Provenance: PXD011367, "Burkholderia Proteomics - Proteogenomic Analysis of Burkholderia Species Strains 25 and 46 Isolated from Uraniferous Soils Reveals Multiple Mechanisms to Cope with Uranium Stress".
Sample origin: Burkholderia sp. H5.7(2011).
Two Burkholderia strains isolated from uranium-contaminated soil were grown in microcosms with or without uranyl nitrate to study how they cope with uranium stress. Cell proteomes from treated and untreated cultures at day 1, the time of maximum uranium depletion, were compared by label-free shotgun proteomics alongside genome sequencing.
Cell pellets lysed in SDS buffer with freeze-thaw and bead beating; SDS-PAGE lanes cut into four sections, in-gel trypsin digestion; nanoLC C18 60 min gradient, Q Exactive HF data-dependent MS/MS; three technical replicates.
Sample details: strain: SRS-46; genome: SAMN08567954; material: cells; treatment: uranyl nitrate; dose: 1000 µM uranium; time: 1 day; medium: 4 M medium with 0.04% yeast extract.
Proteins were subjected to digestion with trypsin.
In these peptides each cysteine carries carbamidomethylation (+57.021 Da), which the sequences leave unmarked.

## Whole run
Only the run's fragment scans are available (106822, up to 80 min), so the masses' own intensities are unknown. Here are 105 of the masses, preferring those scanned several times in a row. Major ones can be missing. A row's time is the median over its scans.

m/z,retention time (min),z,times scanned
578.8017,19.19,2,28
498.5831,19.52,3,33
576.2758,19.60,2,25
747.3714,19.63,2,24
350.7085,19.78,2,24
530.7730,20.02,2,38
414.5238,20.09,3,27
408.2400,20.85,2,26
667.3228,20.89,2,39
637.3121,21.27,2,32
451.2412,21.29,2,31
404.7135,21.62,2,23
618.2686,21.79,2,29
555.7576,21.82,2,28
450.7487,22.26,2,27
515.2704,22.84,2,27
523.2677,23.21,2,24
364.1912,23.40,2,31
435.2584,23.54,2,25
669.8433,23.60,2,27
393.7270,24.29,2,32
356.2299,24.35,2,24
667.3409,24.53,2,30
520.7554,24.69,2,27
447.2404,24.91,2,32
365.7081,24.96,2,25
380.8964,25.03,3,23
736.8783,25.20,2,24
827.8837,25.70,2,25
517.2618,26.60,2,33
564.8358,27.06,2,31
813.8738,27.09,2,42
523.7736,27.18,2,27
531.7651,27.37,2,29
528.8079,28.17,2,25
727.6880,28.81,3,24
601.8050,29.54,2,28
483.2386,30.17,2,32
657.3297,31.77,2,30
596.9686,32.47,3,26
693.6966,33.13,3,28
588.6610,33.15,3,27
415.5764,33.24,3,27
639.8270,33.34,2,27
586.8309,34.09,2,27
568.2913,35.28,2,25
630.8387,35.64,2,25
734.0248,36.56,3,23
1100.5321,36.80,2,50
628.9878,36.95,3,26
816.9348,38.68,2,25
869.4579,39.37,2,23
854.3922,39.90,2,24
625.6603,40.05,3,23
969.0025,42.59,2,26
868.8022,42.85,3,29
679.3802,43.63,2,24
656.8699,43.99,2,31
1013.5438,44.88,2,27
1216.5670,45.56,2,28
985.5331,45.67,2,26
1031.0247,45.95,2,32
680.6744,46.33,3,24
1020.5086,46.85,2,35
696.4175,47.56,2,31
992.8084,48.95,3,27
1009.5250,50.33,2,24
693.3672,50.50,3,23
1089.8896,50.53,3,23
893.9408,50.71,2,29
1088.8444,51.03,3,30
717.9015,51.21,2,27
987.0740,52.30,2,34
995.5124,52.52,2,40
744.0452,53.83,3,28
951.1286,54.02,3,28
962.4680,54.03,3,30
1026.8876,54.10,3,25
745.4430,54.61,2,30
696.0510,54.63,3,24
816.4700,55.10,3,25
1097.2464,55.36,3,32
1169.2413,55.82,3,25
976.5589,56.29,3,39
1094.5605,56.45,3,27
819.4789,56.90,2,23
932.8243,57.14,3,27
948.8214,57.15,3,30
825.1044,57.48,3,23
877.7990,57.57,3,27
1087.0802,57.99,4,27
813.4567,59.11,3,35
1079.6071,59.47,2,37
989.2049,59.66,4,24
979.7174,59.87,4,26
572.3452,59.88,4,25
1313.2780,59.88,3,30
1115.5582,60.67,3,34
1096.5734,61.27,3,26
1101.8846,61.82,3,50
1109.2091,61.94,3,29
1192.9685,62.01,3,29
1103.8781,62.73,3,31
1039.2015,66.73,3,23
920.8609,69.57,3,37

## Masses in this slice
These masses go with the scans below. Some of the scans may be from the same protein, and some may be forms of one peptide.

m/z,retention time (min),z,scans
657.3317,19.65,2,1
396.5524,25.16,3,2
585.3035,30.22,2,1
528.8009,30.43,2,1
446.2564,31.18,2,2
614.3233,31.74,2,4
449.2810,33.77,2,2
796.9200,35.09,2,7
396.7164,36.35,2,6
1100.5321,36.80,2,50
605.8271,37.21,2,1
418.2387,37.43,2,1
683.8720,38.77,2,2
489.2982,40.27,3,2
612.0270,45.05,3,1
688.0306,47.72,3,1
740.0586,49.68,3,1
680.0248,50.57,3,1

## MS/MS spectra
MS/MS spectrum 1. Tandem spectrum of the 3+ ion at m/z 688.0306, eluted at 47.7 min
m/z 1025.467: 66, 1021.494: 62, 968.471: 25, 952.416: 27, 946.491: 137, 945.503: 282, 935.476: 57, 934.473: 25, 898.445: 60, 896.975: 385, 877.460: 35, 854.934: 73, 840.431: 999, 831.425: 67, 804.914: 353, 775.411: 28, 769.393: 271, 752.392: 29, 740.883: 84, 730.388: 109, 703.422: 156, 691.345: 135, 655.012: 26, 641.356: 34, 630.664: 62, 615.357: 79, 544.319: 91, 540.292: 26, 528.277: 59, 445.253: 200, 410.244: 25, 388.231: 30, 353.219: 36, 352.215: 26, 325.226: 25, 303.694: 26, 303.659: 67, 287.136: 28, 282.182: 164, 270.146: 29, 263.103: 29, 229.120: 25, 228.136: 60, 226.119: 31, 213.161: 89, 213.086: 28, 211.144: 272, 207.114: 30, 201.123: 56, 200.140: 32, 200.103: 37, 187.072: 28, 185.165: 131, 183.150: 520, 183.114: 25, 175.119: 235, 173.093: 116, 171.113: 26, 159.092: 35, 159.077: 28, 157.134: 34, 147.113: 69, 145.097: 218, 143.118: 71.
Annotated peaks:
175.119	y1
703.422	y6
352.215	y6 2+
691.345	y11 2+
740.883	y12 2+
769.393	y13 2+
804.914	y14 2+
840.431	y15 2+
896.975	y16 2+
945.503	y17 2+
173.093	b2
270.146	b3
831.425	y15-H2O 2+
935.476	b18-H2O 2+
145.097	a2
159.077	int SA
183.114	int LS-H2O
183.150	int PL-CO
200.103	int AAG
201.123	int LS
211.144	int PL
228.136	int AGV
229.120	int DL
282.182	int APL
353.219	int APLA
410.244	int PLAAG
159.092	W immonium
Best candidate: TAPLAAGVWTFEDLSATRR
Certainty: 99%

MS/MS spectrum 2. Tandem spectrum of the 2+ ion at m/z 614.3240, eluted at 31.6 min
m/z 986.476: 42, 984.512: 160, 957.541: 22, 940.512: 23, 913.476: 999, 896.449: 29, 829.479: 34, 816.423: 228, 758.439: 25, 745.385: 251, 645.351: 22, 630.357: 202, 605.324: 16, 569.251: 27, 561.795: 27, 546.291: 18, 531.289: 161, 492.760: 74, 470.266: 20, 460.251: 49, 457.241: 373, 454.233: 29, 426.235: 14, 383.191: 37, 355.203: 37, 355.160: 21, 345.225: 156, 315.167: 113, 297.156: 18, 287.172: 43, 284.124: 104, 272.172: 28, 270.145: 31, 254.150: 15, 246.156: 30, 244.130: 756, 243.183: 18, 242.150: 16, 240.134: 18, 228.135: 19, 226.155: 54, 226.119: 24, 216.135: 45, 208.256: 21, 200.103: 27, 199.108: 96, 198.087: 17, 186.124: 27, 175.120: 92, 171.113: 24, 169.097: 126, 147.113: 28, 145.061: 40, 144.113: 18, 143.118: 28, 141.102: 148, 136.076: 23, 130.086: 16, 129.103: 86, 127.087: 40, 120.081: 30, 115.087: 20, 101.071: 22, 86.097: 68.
Annotated peaks:
175.120	y1
246.156	y2
345.225	y3
460.251	y4
531.289	y5
630.357	y6
745.385	y7
816.423	y8
913.476	y9
457.241	y9 2+
984.512	y10
492.760	y10 2+
145.061	b2
244.130	b3
315.167	b4
896.449	y9-NH3
561.795	y12-H2O 2+
226.119	b3-H2O
297.156	b4-H2O
216.135	a3
287.172	a4
141.102	int AP-CO
143.118	int VA-CO
169.097	int AP
171.113	int VA
228.135	int GVA
240.134	int APA
284.124	int PAD
355.160	int APAD
383.191	int PADV
454.233	int PADVA
Best candidate: SGVAPADVADVAR
Certainty: 99%

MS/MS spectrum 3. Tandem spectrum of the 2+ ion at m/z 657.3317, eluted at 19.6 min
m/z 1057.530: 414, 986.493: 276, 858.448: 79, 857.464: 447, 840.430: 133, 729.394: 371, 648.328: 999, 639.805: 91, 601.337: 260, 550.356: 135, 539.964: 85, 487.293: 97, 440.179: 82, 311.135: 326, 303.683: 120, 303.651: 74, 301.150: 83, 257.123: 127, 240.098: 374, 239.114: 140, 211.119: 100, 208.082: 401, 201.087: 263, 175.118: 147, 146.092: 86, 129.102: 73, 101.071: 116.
Annotated peaks:
175.118	y1
487.293	y4
601.337	y5
729.394	y6
857.464	y7
986.493	y8
1057.530	y9
257.123	b2
840.430	y7-NH3
239.114	b2-H2O
240.098	b2-NH3
311.135	b3-NH3
440.179	b4-NH3
101.071	a1
648.328	prec-H2O 2+
201.087	int AE
Best candidate: QQAEQQNAQLR
Certainty: 99%

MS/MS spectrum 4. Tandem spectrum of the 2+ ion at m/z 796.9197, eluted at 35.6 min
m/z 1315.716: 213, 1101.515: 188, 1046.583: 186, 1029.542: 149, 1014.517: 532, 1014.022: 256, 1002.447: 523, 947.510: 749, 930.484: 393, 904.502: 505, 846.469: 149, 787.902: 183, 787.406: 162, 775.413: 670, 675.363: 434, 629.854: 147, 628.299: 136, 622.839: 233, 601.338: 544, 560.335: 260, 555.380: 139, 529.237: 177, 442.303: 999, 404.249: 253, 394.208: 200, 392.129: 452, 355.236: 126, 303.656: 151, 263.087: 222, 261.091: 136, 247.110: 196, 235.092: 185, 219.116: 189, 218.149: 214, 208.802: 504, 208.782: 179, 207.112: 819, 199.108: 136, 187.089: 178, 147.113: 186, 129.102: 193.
Annotated peaks: no assignments
Best candidate: unassigned

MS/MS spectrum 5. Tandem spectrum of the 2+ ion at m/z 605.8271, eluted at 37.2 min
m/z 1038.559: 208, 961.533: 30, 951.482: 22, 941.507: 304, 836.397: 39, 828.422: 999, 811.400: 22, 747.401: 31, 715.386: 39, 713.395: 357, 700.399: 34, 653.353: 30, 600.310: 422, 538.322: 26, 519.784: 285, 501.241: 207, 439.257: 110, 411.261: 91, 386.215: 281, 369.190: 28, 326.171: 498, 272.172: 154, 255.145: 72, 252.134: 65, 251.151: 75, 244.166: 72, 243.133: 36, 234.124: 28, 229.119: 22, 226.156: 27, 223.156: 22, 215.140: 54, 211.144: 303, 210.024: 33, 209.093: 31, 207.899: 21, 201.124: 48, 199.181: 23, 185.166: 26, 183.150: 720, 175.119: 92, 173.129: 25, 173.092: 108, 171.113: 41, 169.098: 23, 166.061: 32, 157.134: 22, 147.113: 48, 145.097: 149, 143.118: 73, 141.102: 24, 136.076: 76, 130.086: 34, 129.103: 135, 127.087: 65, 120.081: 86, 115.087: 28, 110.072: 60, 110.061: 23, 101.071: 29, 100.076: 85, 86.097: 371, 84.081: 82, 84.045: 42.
Annotated peaks:
175.119	y1
272.172	y2
386.215	y3
501.241	y4
600.310	y5
713.395	y6
828.422	y7
941.507	y8
1038.559	y9
519.784	y9 2+
173.092	b2
255.145	y2-NH3
369.190	y3-NH3
811.400	y7-NH3
252.134	b3-H2O
145.097	a2
183.150	int PL-CO
201.124	int LD-CO
211.144	int PL
229.119	int LD
326.171	int PLD
439.257	int PLDI
538.322	int PLDIV
653.353	int PLDIVD
86.097	L/I immonium
Best candidate: ATPLDIVDNPR
Certainty: 99%

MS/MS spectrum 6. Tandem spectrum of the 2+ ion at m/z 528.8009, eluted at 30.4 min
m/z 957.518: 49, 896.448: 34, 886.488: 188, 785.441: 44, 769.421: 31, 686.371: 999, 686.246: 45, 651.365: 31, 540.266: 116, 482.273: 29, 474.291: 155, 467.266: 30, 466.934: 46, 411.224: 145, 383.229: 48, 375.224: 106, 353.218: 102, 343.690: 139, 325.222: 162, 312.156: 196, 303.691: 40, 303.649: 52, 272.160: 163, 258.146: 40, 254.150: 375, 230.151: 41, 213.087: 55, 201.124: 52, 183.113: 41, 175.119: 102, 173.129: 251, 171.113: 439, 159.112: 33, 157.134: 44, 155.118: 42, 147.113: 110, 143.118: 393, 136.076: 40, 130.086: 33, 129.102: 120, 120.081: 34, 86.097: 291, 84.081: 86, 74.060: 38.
Annotated peaks:
147.113	y1
375.224	y3
474.291	y4
686.371	y6
343.690	y6 2+
785.441	y7
886.488	y8
957.518	y9
171.113	b2
272.160	b3
129.102	y1-H2O
130.086	y1-NH3
258.146	y2-H2O
254.150	b3-H2O
353.218	b4-H2O
143.118	a2
173.129	int TV-CO
183.113	int TV-H2O
201.124	int TV
213.087	int PD
312.156	int VPD
411.224	int VPDV
540.266	int PDVVE
74.060	T immonium
84.081	K-NH3 immonium
Best candidate: VATVPDVVEK
Certainty: 99%

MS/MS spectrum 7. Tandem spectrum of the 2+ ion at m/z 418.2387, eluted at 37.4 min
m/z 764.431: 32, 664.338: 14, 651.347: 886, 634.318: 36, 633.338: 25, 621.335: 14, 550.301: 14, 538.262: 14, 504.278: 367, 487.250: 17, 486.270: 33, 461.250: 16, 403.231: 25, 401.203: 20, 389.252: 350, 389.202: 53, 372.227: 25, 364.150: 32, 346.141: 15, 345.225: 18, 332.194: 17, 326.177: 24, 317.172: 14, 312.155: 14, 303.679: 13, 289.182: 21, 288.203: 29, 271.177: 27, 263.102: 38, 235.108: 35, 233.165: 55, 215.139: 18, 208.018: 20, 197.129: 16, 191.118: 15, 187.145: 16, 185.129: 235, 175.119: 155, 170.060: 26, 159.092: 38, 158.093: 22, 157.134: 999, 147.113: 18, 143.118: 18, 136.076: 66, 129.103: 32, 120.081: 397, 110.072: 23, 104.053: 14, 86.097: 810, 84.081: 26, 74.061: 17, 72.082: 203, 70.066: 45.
Annotated peaks:
175.119	y1
288.203	y2
389.252	y3
504.278	y4
651.347	y5
326.177	y5 2+
764.431	y6
185.129	b2
332.194	b3
158.093	y1-NH3
271.177	y2-NH3
372.227	y3-NH3
486.270	y4-H2O
487.250	y4-NH3
633.338	y5-H2O
634.318	y5-NH3
317.172	y5-H2O 2+
157.134	a2
187.145	int TL-CO
197.129	int TL-H2O
215.139	int TL
235.108	int FD-CO
263.102	int FD
346.141	int FDT-H2O
364.150	int FDT
74.061	T immonium
86.097	L/I immonium
120.081	F immonium
Best candidate: ALFDTLR
Certainty: 99%

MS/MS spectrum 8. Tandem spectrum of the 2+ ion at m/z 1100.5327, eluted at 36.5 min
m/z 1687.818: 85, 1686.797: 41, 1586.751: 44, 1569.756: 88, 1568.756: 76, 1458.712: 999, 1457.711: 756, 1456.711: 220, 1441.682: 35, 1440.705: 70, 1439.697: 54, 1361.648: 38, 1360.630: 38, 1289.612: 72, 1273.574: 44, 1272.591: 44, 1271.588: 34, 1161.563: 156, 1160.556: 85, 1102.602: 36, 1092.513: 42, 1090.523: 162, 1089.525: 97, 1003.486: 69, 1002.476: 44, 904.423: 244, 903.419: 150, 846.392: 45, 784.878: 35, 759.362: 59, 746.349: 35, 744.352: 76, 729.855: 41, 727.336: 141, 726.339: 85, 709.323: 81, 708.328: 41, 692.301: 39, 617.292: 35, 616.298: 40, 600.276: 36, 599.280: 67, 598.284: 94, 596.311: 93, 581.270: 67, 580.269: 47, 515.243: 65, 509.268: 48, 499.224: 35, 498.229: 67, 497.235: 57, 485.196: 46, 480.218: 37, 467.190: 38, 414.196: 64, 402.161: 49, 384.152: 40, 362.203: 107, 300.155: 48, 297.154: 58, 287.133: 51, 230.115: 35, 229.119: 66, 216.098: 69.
Annotated peaks: no assignments
Best candidate: unknown

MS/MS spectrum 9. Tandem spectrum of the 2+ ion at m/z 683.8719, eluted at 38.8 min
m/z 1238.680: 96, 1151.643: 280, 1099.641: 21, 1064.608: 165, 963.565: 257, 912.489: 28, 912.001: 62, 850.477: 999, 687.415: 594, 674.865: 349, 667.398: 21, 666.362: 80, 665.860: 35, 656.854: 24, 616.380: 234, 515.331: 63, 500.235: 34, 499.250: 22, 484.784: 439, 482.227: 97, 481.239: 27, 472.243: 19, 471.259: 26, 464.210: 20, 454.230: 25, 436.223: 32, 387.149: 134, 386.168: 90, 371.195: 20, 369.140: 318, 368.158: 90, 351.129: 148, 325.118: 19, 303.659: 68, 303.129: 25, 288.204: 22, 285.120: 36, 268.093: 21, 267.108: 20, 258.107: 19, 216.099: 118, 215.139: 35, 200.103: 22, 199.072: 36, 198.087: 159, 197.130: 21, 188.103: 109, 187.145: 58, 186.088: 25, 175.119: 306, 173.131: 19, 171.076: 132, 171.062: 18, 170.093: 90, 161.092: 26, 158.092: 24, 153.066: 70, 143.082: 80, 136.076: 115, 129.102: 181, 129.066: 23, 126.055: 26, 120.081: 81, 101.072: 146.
Annotated peaks:
175.119	y1
288.204	y2
515.331	y4
616.380	y5
687.415	y6
850.477	y7
963.565	y8
1064.608	y9
1151.643	y10
1238.680	y11
216.099	b2
303.129	b3
158.092	y1-NH3
198.087	b2-H2O
199.072	b2-NH3
285.120	b3-H2O
386.168	b4-H2O
387.149	b4-NH3
499.250	b5-H2O
500.235	b5-NH3
101.072	a1
188.103	a2
674.865	prec-H2O 2+
187.145	int TL-CO
197.130	int TL-H2O
215.139	int TL
136.076	Y immonium
Best candidate: QSSTLYATNLLR
Certainty: 99%

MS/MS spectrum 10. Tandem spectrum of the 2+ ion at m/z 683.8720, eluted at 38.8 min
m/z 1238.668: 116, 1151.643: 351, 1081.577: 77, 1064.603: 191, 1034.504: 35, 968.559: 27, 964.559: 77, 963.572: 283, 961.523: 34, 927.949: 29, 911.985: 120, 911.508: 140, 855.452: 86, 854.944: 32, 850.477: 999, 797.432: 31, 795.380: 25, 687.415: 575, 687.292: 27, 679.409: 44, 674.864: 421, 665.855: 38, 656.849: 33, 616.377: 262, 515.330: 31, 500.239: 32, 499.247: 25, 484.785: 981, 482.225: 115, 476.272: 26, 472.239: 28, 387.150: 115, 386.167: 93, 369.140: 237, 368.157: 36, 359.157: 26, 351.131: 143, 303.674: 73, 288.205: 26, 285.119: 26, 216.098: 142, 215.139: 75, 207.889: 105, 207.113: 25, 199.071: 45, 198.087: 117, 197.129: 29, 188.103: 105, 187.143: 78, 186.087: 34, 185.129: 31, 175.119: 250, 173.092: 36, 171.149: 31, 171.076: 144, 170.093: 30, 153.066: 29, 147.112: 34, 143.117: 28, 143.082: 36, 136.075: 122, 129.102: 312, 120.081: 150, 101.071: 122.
The same precursor as scan 9 and at about the same time. The peaks in common include scan 9's y2, y4, y5, y6, y7, y9, y10 and y11.
Annotated peaks:
175.119	y1
288.205	y2
515.330	y4
616.377	y5
687.415	y6
850.477	y7
1064.603	y9
1151.643	y10
1238.668	y11
216.098	b2
198.087	b2-H2O
199.071	b2-NH3
285.119	b3-H2O
386.167	b4-H2O
387.150	b4-NH3
499.247	b5-H2O
500.239	b5-NH3
101.071	a1
188.103	a2
674.864	prec-H2O 2+
173.092	int AT
187.143	int TL-CO
197.129	int TL-H2O
215.139	int TL
136.075	Y immonium
Best candidate: QSSTLYATNLLR
Certainty: 99%

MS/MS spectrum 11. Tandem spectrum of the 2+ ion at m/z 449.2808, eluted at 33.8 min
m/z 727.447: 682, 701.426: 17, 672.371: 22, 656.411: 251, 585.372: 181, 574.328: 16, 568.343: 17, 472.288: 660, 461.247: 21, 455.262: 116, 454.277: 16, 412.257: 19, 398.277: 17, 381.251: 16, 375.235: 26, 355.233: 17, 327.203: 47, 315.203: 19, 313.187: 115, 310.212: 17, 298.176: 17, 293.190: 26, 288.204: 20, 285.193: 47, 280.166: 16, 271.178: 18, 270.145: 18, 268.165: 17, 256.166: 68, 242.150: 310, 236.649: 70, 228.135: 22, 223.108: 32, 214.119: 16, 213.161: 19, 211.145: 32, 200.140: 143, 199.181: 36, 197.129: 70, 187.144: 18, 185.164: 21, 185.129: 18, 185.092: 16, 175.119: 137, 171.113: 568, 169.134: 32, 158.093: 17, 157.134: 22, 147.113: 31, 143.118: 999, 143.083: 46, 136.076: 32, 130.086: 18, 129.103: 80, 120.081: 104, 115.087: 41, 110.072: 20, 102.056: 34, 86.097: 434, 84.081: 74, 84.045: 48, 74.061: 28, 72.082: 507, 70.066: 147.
Annotated peaks:
175.119	y1
288.204	y2
375.235	y3
472.288	y4
236.649	y4 2+
585.372	y5
293.190	y5 2+
656.411	y6
727.447	y7
171.113	b2
242.150	b3
313.187	b4
158.093	y1-NH3
271.178	y2-NH3
454.277	y4-H2O
455.262	y4-NH3
228.135	y4-NH3 2+
568.343	y5-NH3
143.118	a2
285.193	a4
115.087	int AA-CO
143.083	int AA
157.134	int AL-CO
185.092	int PS
185.129	int AL
211.145	int LP
256.166	int AAL
280.166	int LPS-H2O
298.176	int LPS
355.233	int VAAL
70.066	P immonium
72.082	V immonium
86.097	L/I immonium
Best candidate: AVAALPSLR
Certainty: 99%

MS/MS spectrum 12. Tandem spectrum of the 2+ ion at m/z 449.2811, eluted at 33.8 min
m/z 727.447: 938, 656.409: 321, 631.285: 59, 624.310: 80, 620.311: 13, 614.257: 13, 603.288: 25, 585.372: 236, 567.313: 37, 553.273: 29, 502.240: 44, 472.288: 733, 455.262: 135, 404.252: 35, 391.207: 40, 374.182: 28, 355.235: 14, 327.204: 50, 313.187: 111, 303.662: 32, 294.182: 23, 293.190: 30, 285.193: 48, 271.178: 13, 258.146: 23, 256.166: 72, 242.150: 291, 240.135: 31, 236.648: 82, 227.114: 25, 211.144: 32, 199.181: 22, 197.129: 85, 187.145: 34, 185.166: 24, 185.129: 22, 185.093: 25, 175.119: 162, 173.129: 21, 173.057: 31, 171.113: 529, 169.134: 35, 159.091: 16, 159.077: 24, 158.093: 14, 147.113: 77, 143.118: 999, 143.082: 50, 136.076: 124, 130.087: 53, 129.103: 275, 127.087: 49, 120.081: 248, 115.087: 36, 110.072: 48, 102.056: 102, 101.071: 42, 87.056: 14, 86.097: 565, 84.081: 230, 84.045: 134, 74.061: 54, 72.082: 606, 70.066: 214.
The same precursor as scan 11 and at about the same time. Shared peaks include that scan's b4, y1, y4, y4 2+, y5, y5 2+, y6 and y7.
Annotated peaks:
175.119	y1
472.288	y4
236.648	y4 2+
585.372	y5
293.190	y5 2+
656.409	y6
727.447	y7
171.113	b2
242.150	b3
313.187	b4
158.093	y1-NH3
271.178	y2-NH3
455.262	y4-NH3
143.118	a2
285.193	a4
115.087	int AA-CO
143.082	int AA
185.093	int PS
185.129	int AL
211.144	int LP
256.166	int AAL
355.235	int VAAL
70.066	P immonium
72.082	V immonium
86.097	L/I immonium
Best candidate: AVAALPSLR
Certainty: 98%

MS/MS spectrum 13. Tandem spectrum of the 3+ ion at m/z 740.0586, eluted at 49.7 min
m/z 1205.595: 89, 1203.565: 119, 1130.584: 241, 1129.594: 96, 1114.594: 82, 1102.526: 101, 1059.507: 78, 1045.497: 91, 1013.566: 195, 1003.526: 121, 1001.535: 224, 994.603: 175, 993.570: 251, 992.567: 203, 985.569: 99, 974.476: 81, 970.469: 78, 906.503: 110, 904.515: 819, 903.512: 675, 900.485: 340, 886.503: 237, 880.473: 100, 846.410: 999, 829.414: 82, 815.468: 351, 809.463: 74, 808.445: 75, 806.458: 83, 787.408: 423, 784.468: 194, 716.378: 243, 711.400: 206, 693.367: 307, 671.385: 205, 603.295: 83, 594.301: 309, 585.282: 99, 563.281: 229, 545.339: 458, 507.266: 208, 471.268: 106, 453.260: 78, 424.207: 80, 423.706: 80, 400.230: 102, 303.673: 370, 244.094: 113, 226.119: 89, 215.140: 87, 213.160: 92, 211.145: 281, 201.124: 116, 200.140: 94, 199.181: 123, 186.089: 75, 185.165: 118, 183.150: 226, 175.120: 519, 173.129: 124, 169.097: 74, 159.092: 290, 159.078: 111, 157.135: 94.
Annotated peaks: no assignments
Best candidate: not identified
Several fragments fit a peptide of similar m/z: VTDTSVVLDGVQDAGNVGSILR, 3+, precursor 739.06. Ions: y1 175.120, b2 201.124, y5 545.339, b6 603.295, y8 815.468, y10 1001.535, y11 1129.594

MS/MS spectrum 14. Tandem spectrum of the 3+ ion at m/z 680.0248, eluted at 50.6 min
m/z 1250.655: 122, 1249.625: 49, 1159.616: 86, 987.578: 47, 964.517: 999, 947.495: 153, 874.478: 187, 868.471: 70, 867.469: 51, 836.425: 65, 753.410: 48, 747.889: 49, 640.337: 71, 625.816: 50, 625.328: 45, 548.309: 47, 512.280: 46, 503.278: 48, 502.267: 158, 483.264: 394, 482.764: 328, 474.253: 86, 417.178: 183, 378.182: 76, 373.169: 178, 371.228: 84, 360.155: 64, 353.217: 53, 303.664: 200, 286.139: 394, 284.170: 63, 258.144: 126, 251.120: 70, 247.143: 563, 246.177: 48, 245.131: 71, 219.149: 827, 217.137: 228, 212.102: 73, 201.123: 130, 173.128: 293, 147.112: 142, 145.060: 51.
Annotated peaks: no assignments
Best candidate: none found

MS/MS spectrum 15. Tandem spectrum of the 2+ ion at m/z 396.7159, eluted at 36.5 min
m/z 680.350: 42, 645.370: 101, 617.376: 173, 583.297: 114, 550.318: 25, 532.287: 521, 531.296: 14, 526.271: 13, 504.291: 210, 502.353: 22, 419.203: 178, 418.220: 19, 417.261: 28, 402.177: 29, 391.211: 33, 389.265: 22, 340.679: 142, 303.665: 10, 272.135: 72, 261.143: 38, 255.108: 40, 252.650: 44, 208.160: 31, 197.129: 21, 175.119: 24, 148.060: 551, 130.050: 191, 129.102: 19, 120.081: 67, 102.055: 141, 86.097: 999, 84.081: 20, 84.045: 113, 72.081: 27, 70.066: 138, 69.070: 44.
Annotated peaks: no assignments
Best candidate: no peptide assigned

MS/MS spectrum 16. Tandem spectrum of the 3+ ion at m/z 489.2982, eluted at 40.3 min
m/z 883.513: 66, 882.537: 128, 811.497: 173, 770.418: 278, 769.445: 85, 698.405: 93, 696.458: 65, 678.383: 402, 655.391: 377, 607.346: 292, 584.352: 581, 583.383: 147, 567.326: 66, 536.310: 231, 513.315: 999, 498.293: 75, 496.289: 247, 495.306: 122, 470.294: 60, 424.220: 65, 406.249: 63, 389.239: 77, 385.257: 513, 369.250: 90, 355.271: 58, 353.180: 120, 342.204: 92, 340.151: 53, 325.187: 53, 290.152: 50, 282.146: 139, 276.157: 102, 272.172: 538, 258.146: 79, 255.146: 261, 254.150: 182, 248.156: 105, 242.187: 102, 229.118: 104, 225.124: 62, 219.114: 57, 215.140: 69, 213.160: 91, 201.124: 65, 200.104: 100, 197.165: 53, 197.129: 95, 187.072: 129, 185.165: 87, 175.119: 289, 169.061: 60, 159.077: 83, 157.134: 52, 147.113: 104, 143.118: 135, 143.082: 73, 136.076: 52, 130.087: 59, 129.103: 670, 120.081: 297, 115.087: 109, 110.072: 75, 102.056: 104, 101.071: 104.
Annotated peaks:
175.119	y1
272.172	y2
385.257	y3
513.315	y4
584.352	y5
655.391	y6
770.418	y7
242.187	b2
355.271	b3
583.383	b5
811.497	b7
406.249	b7 2+
882.537	b8
255.146	y2-NH3
495.306	y4-H2O
496.289	y4-NH3
567.326	y5-NH3
115.087	int AA-CO
143.082	int AA
159.077	int DA-CO
185.165	int IV-CO
187.072	int DA
200.104	int AQ
201.124	int VE-CO
213.160	int IV
229.118	int VE
342.204	int IVE
101.071	Q immonium
102.056	E immonium
Best candidate: IKIVELDAAQLPR
Certainty: 30%
Other candidates: LKIVELDAAQIPR (prob. 30%); IKLVELDAAQLPR (prob. 30%)
Leucine and isoleucine cannot be told apart here.

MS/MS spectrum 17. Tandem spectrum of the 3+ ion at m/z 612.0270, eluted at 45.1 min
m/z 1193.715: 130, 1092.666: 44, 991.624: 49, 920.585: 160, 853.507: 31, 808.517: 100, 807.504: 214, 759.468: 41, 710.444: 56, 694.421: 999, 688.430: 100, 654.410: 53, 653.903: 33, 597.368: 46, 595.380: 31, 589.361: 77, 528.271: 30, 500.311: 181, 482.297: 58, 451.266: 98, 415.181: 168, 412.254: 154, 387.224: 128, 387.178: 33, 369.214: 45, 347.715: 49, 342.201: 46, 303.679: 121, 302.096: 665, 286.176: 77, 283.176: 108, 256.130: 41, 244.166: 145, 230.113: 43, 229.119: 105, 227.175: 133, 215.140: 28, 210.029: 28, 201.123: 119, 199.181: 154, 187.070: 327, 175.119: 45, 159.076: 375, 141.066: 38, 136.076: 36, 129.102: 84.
Annotated peaks:
244.166	y2
412.254	y4
597.368	y6
694.421	y7
347.715	y7 2+
807.504	y8
920.585	y9
991.624	y10
1092.666	y11
1193.715	y12
653.903	y13 2+
710.444	y14 2+
187.070	b2
302.096	b3
415.181	b4
528.271	b5
129.102	y1-H2O
159.076	a2
199.181	int II-CO
201.123	int DI-CO
227.175	int II
229.119	int DI
283.176	int PGK
286.176	int TAL
342.201	int DII
387.224	int ITTA
451.266	int PGKPA
Best candidate: DADIIITTALIPGKPAPK
Certainty: 99%

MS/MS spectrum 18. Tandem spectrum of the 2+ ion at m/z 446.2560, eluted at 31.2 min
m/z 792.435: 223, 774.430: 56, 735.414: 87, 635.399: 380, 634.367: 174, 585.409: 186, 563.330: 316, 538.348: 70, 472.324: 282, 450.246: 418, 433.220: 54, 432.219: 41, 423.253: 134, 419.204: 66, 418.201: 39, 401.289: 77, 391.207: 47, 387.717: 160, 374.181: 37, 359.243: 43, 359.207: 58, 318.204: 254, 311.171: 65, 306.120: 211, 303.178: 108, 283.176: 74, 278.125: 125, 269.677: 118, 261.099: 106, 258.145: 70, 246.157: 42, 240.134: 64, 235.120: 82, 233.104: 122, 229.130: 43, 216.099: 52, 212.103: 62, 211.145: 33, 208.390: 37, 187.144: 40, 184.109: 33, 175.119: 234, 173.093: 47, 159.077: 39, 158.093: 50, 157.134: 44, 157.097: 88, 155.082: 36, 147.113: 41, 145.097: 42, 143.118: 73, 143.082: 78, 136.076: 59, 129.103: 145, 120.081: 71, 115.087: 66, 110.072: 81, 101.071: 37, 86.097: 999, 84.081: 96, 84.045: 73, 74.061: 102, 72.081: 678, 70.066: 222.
Annotated peaks:
175.119	y1
246.157	y2
303.178	y3
450.246	y4
563.330	y5
634.367	y6
735.414	y7
792.435	y8
157.097	b2
258.145	b3
158.093	y1-NH3
229.130	y2-NH3
433.220	y4-NH3
359.207	y7-H2O 2+
774.430	y8-H2O
387.717	y8-H2O 2+
240.134	b3-H2O
311.171	b4-H2O
129.103	a2
145.097	int TA-CO
155.082	int TA-H2O
159.077	int GT
173.093	int TA
72.081	V immonium
74.061	T immonium
86.097	L/I immonium
120.081	F immonium
Best candidate: VGTAIFGAR
Certainty: 99%

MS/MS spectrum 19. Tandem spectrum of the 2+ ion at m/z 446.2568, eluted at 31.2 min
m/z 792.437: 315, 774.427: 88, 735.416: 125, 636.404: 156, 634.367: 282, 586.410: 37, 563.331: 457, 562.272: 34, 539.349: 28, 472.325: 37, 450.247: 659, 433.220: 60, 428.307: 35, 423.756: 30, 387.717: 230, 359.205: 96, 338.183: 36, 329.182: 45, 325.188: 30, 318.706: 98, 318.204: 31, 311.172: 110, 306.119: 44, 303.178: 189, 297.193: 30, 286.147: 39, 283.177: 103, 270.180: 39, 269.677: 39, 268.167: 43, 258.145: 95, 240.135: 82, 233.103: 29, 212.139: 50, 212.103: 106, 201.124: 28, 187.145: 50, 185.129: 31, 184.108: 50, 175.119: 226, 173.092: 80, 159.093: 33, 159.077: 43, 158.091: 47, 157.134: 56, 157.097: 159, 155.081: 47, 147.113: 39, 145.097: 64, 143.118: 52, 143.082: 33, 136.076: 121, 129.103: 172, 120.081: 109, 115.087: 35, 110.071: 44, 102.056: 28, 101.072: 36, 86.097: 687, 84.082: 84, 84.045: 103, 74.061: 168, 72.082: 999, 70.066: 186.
Same precursor as scan 18 and at about the same time. Shared peaks include that scan's b3, y1, y3, y4, y5, y6, y7 and y8.
Annotated peaks:
175.119	y1
303.178	y3
450.247	y4
563.331	y5
634.367	y6
735.416	y7
792.437	y8
157.097	b2
258.145	b3
329.182	b4
158.091	y1-NH3
433.220	y4-NH3
359.205	y7-H2O 2+
774.427	y8-H2O
387.717	y8-H2O 2+
240.135	b3-H2O
311.172	b4-H2O
129.103	a2
145.097	int TA-CO
155.081	int TA-H2O
157.134	int AI-CO
159.077	int GT
173.092	int TA
185.129	int AI
72.082	V immonium
74.061	T immonium
86.097	L/I immonium
120.081	F immonium
Best candidate: VGTAIFGAR
Certainty: 99%

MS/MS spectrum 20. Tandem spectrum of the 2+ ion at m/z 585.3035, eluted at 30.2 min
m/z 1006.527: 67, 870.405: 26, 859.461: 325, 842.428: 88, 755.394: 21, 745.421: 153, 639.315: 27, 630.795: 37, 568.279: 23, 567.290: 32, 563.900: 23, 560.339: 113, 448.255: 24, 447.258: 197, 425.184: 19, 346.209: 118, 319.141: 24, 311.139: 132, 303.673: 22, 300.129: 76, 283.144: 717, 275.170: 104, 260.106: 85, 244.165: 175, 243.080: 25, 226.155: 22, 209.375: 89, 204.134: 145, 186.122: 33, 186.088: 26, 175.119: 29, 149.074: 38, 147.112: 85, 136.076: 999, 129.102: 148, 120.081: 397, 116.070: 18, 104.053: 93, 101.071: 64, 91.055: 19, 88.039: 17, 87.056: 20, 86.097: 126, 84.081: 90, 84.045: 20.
Annotated peaks:
147.112	y1
204.134	y2
275.170	y3
346.209	y4
447.258	y5
560.339	y6
745.421	y8
859.461	y9
1006.527	y10
311.139	b2
425.184	b3
129.102	y1-H2O
186.122	y2-H2O
842.428	y9-NH3
283.144	a2
186.088	int GQ
300.129	int NGQ
319.141	int FNG
84.045	Q-NH3 immonium
84.081	K-NH3 immonium
86.097	L/I immonium
87.056	N immonium
101.071	Q immonium
120.081	F immonium
136.076	Y immonium
Best candidate: YFNGQITAAGK
Certainty: 99%

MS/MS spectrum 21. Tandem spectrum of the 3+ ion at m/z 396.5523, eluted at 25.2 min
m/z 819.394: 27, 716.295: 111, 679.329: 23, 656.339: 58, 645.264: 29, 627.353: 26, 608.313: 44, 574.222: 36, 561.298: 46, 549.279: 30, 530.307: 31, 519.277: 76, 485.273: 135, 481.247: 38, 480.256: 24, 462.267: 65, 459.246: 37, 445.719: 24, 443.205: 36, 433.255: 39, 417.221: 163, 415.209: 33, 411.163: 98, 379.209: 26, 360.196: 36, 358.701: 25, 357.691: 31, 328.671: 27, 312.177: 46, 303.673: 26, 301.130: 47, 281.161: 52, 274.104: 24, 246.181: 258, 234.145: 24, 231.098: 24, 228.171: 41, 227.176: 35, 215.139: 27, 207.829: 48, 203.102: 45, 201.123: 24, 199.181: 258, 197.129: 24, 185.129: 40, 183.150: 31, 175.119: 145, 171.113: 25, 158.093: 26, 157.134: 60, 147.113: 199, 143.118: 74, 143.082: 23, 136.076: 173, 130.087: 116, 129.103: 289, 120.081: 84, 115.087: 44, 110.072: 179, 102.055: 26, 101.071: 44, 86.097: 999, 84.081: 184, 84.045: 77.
Annotated peaks:
147.113	y1
246.181	y2
519.277	y5
656.339	y6
328.671	y6 2+
819.394	y7
445.719	y8 2+
481.247	y9 2+
227.176	b2
129.103	y1-H2O
130.087	y1-NH3
228.171	y2-H2O
199.181	a2
115.087	int AA-CO
143.082	int AA
157.134	int IA-CO
185.129	int IA
274.104	int SAD
301.130	int YH
411.163	int HSAD
443.205	int AAYH
84.081	K-NH3 immonium
86.097	L/I immonium
110.072	H immonium
136.076	Y immonium
Best candidate: LIAAYHSADVK
Certainty: 99%

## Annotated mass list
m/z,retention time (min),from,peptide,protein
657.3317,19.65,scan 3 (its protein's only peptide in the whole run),QQAEQQNAQLR,Periplasmic heavy metal sensor (A0A2S8ID24) (rests on one peptide)
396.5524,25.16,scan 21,LIAAYHSADVK,"Lipo, YaeC family protein (A0AA88Z629)"
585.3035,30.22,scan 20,YFNGQITAAGK,NAD(P) transhydrogenase subunit alpha (A0A8I1AVI9)
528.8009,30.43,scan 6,VATVPDVVEK,NAD(P) transhydrogenase subunit alpha (A0A8I1AVI9)
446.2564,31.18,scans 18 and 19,VGTAIFGAR,Pyridoxal phosphate homeostasis protein (A0AAQ0JGT5)
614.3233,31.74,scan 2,SGVAPADVADVAR,a variant or close relative of Pyridoxal phosphate homeostasis protein (A0AAQ0JGT5)
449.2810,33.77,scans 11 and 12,AVAALPSLR,Pyridoxal phosphate homeostasis protein (A0AAQ0JGT5)
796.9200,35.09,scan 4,no label,-
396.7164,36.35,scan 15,no label,-
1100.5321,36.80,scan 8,no label,-
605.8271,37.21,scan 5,ATPLDIVDNPR,"Lipo, YaeC family protein (A0AA88Z629)"
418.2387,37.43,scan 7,ALFDTLR,Pyridoxal phosphate homeostasis protein (A0AAQ0JGT5)
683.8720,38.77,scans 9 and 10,QSSTLYATNLLR,NAD(P) transhydrogenase subunit alpha (A0A8I1AVI9)
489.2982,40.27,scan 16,IKIVELDAAQLPR (I or L uncertain),"Lipo, YaeC family protein (A0AA88Z629)"
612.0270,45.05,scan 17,DADIIITTALIPGKPAPK,NAD(P) transhydrogenase subunit alpha (A0A8I1AVI9)
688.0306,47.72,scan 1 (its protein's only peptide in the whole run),TAPLAAGVWTFEDLSATRR,Sensory box protein (A0AA88Z1K8) (rests on one peptide)
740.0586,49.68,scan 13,no label,-
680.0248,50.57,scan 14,no label,-

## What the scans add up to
- Scans 2, 7, 11, 12, 18 and 19: 4 peptides of Pyridoxal phosphate homeostasis protein (DPR02_30040, A0AAQ0JGT5, Burkholderia cepacia) or of its close relatives.
- Scans 5, 16 and 21: 3 peptides of Lipo, YaeC family protein (DM43_2881, A0AA88Z629, Burkholderia cepacia). These scans cover residues 160-170, 172-184 and 239-249 of its 264 residues.
- Scans 6, 9, 10, 17 and 20: 4 peptides of NAD(P) transhydrogenase subunit alpha (JAO13_17065, A0A8I1AVI9, Burkholderia cepacia). These scans cover residues 18-27, 157-167, 253-270 and 326-337 of its 530 residues.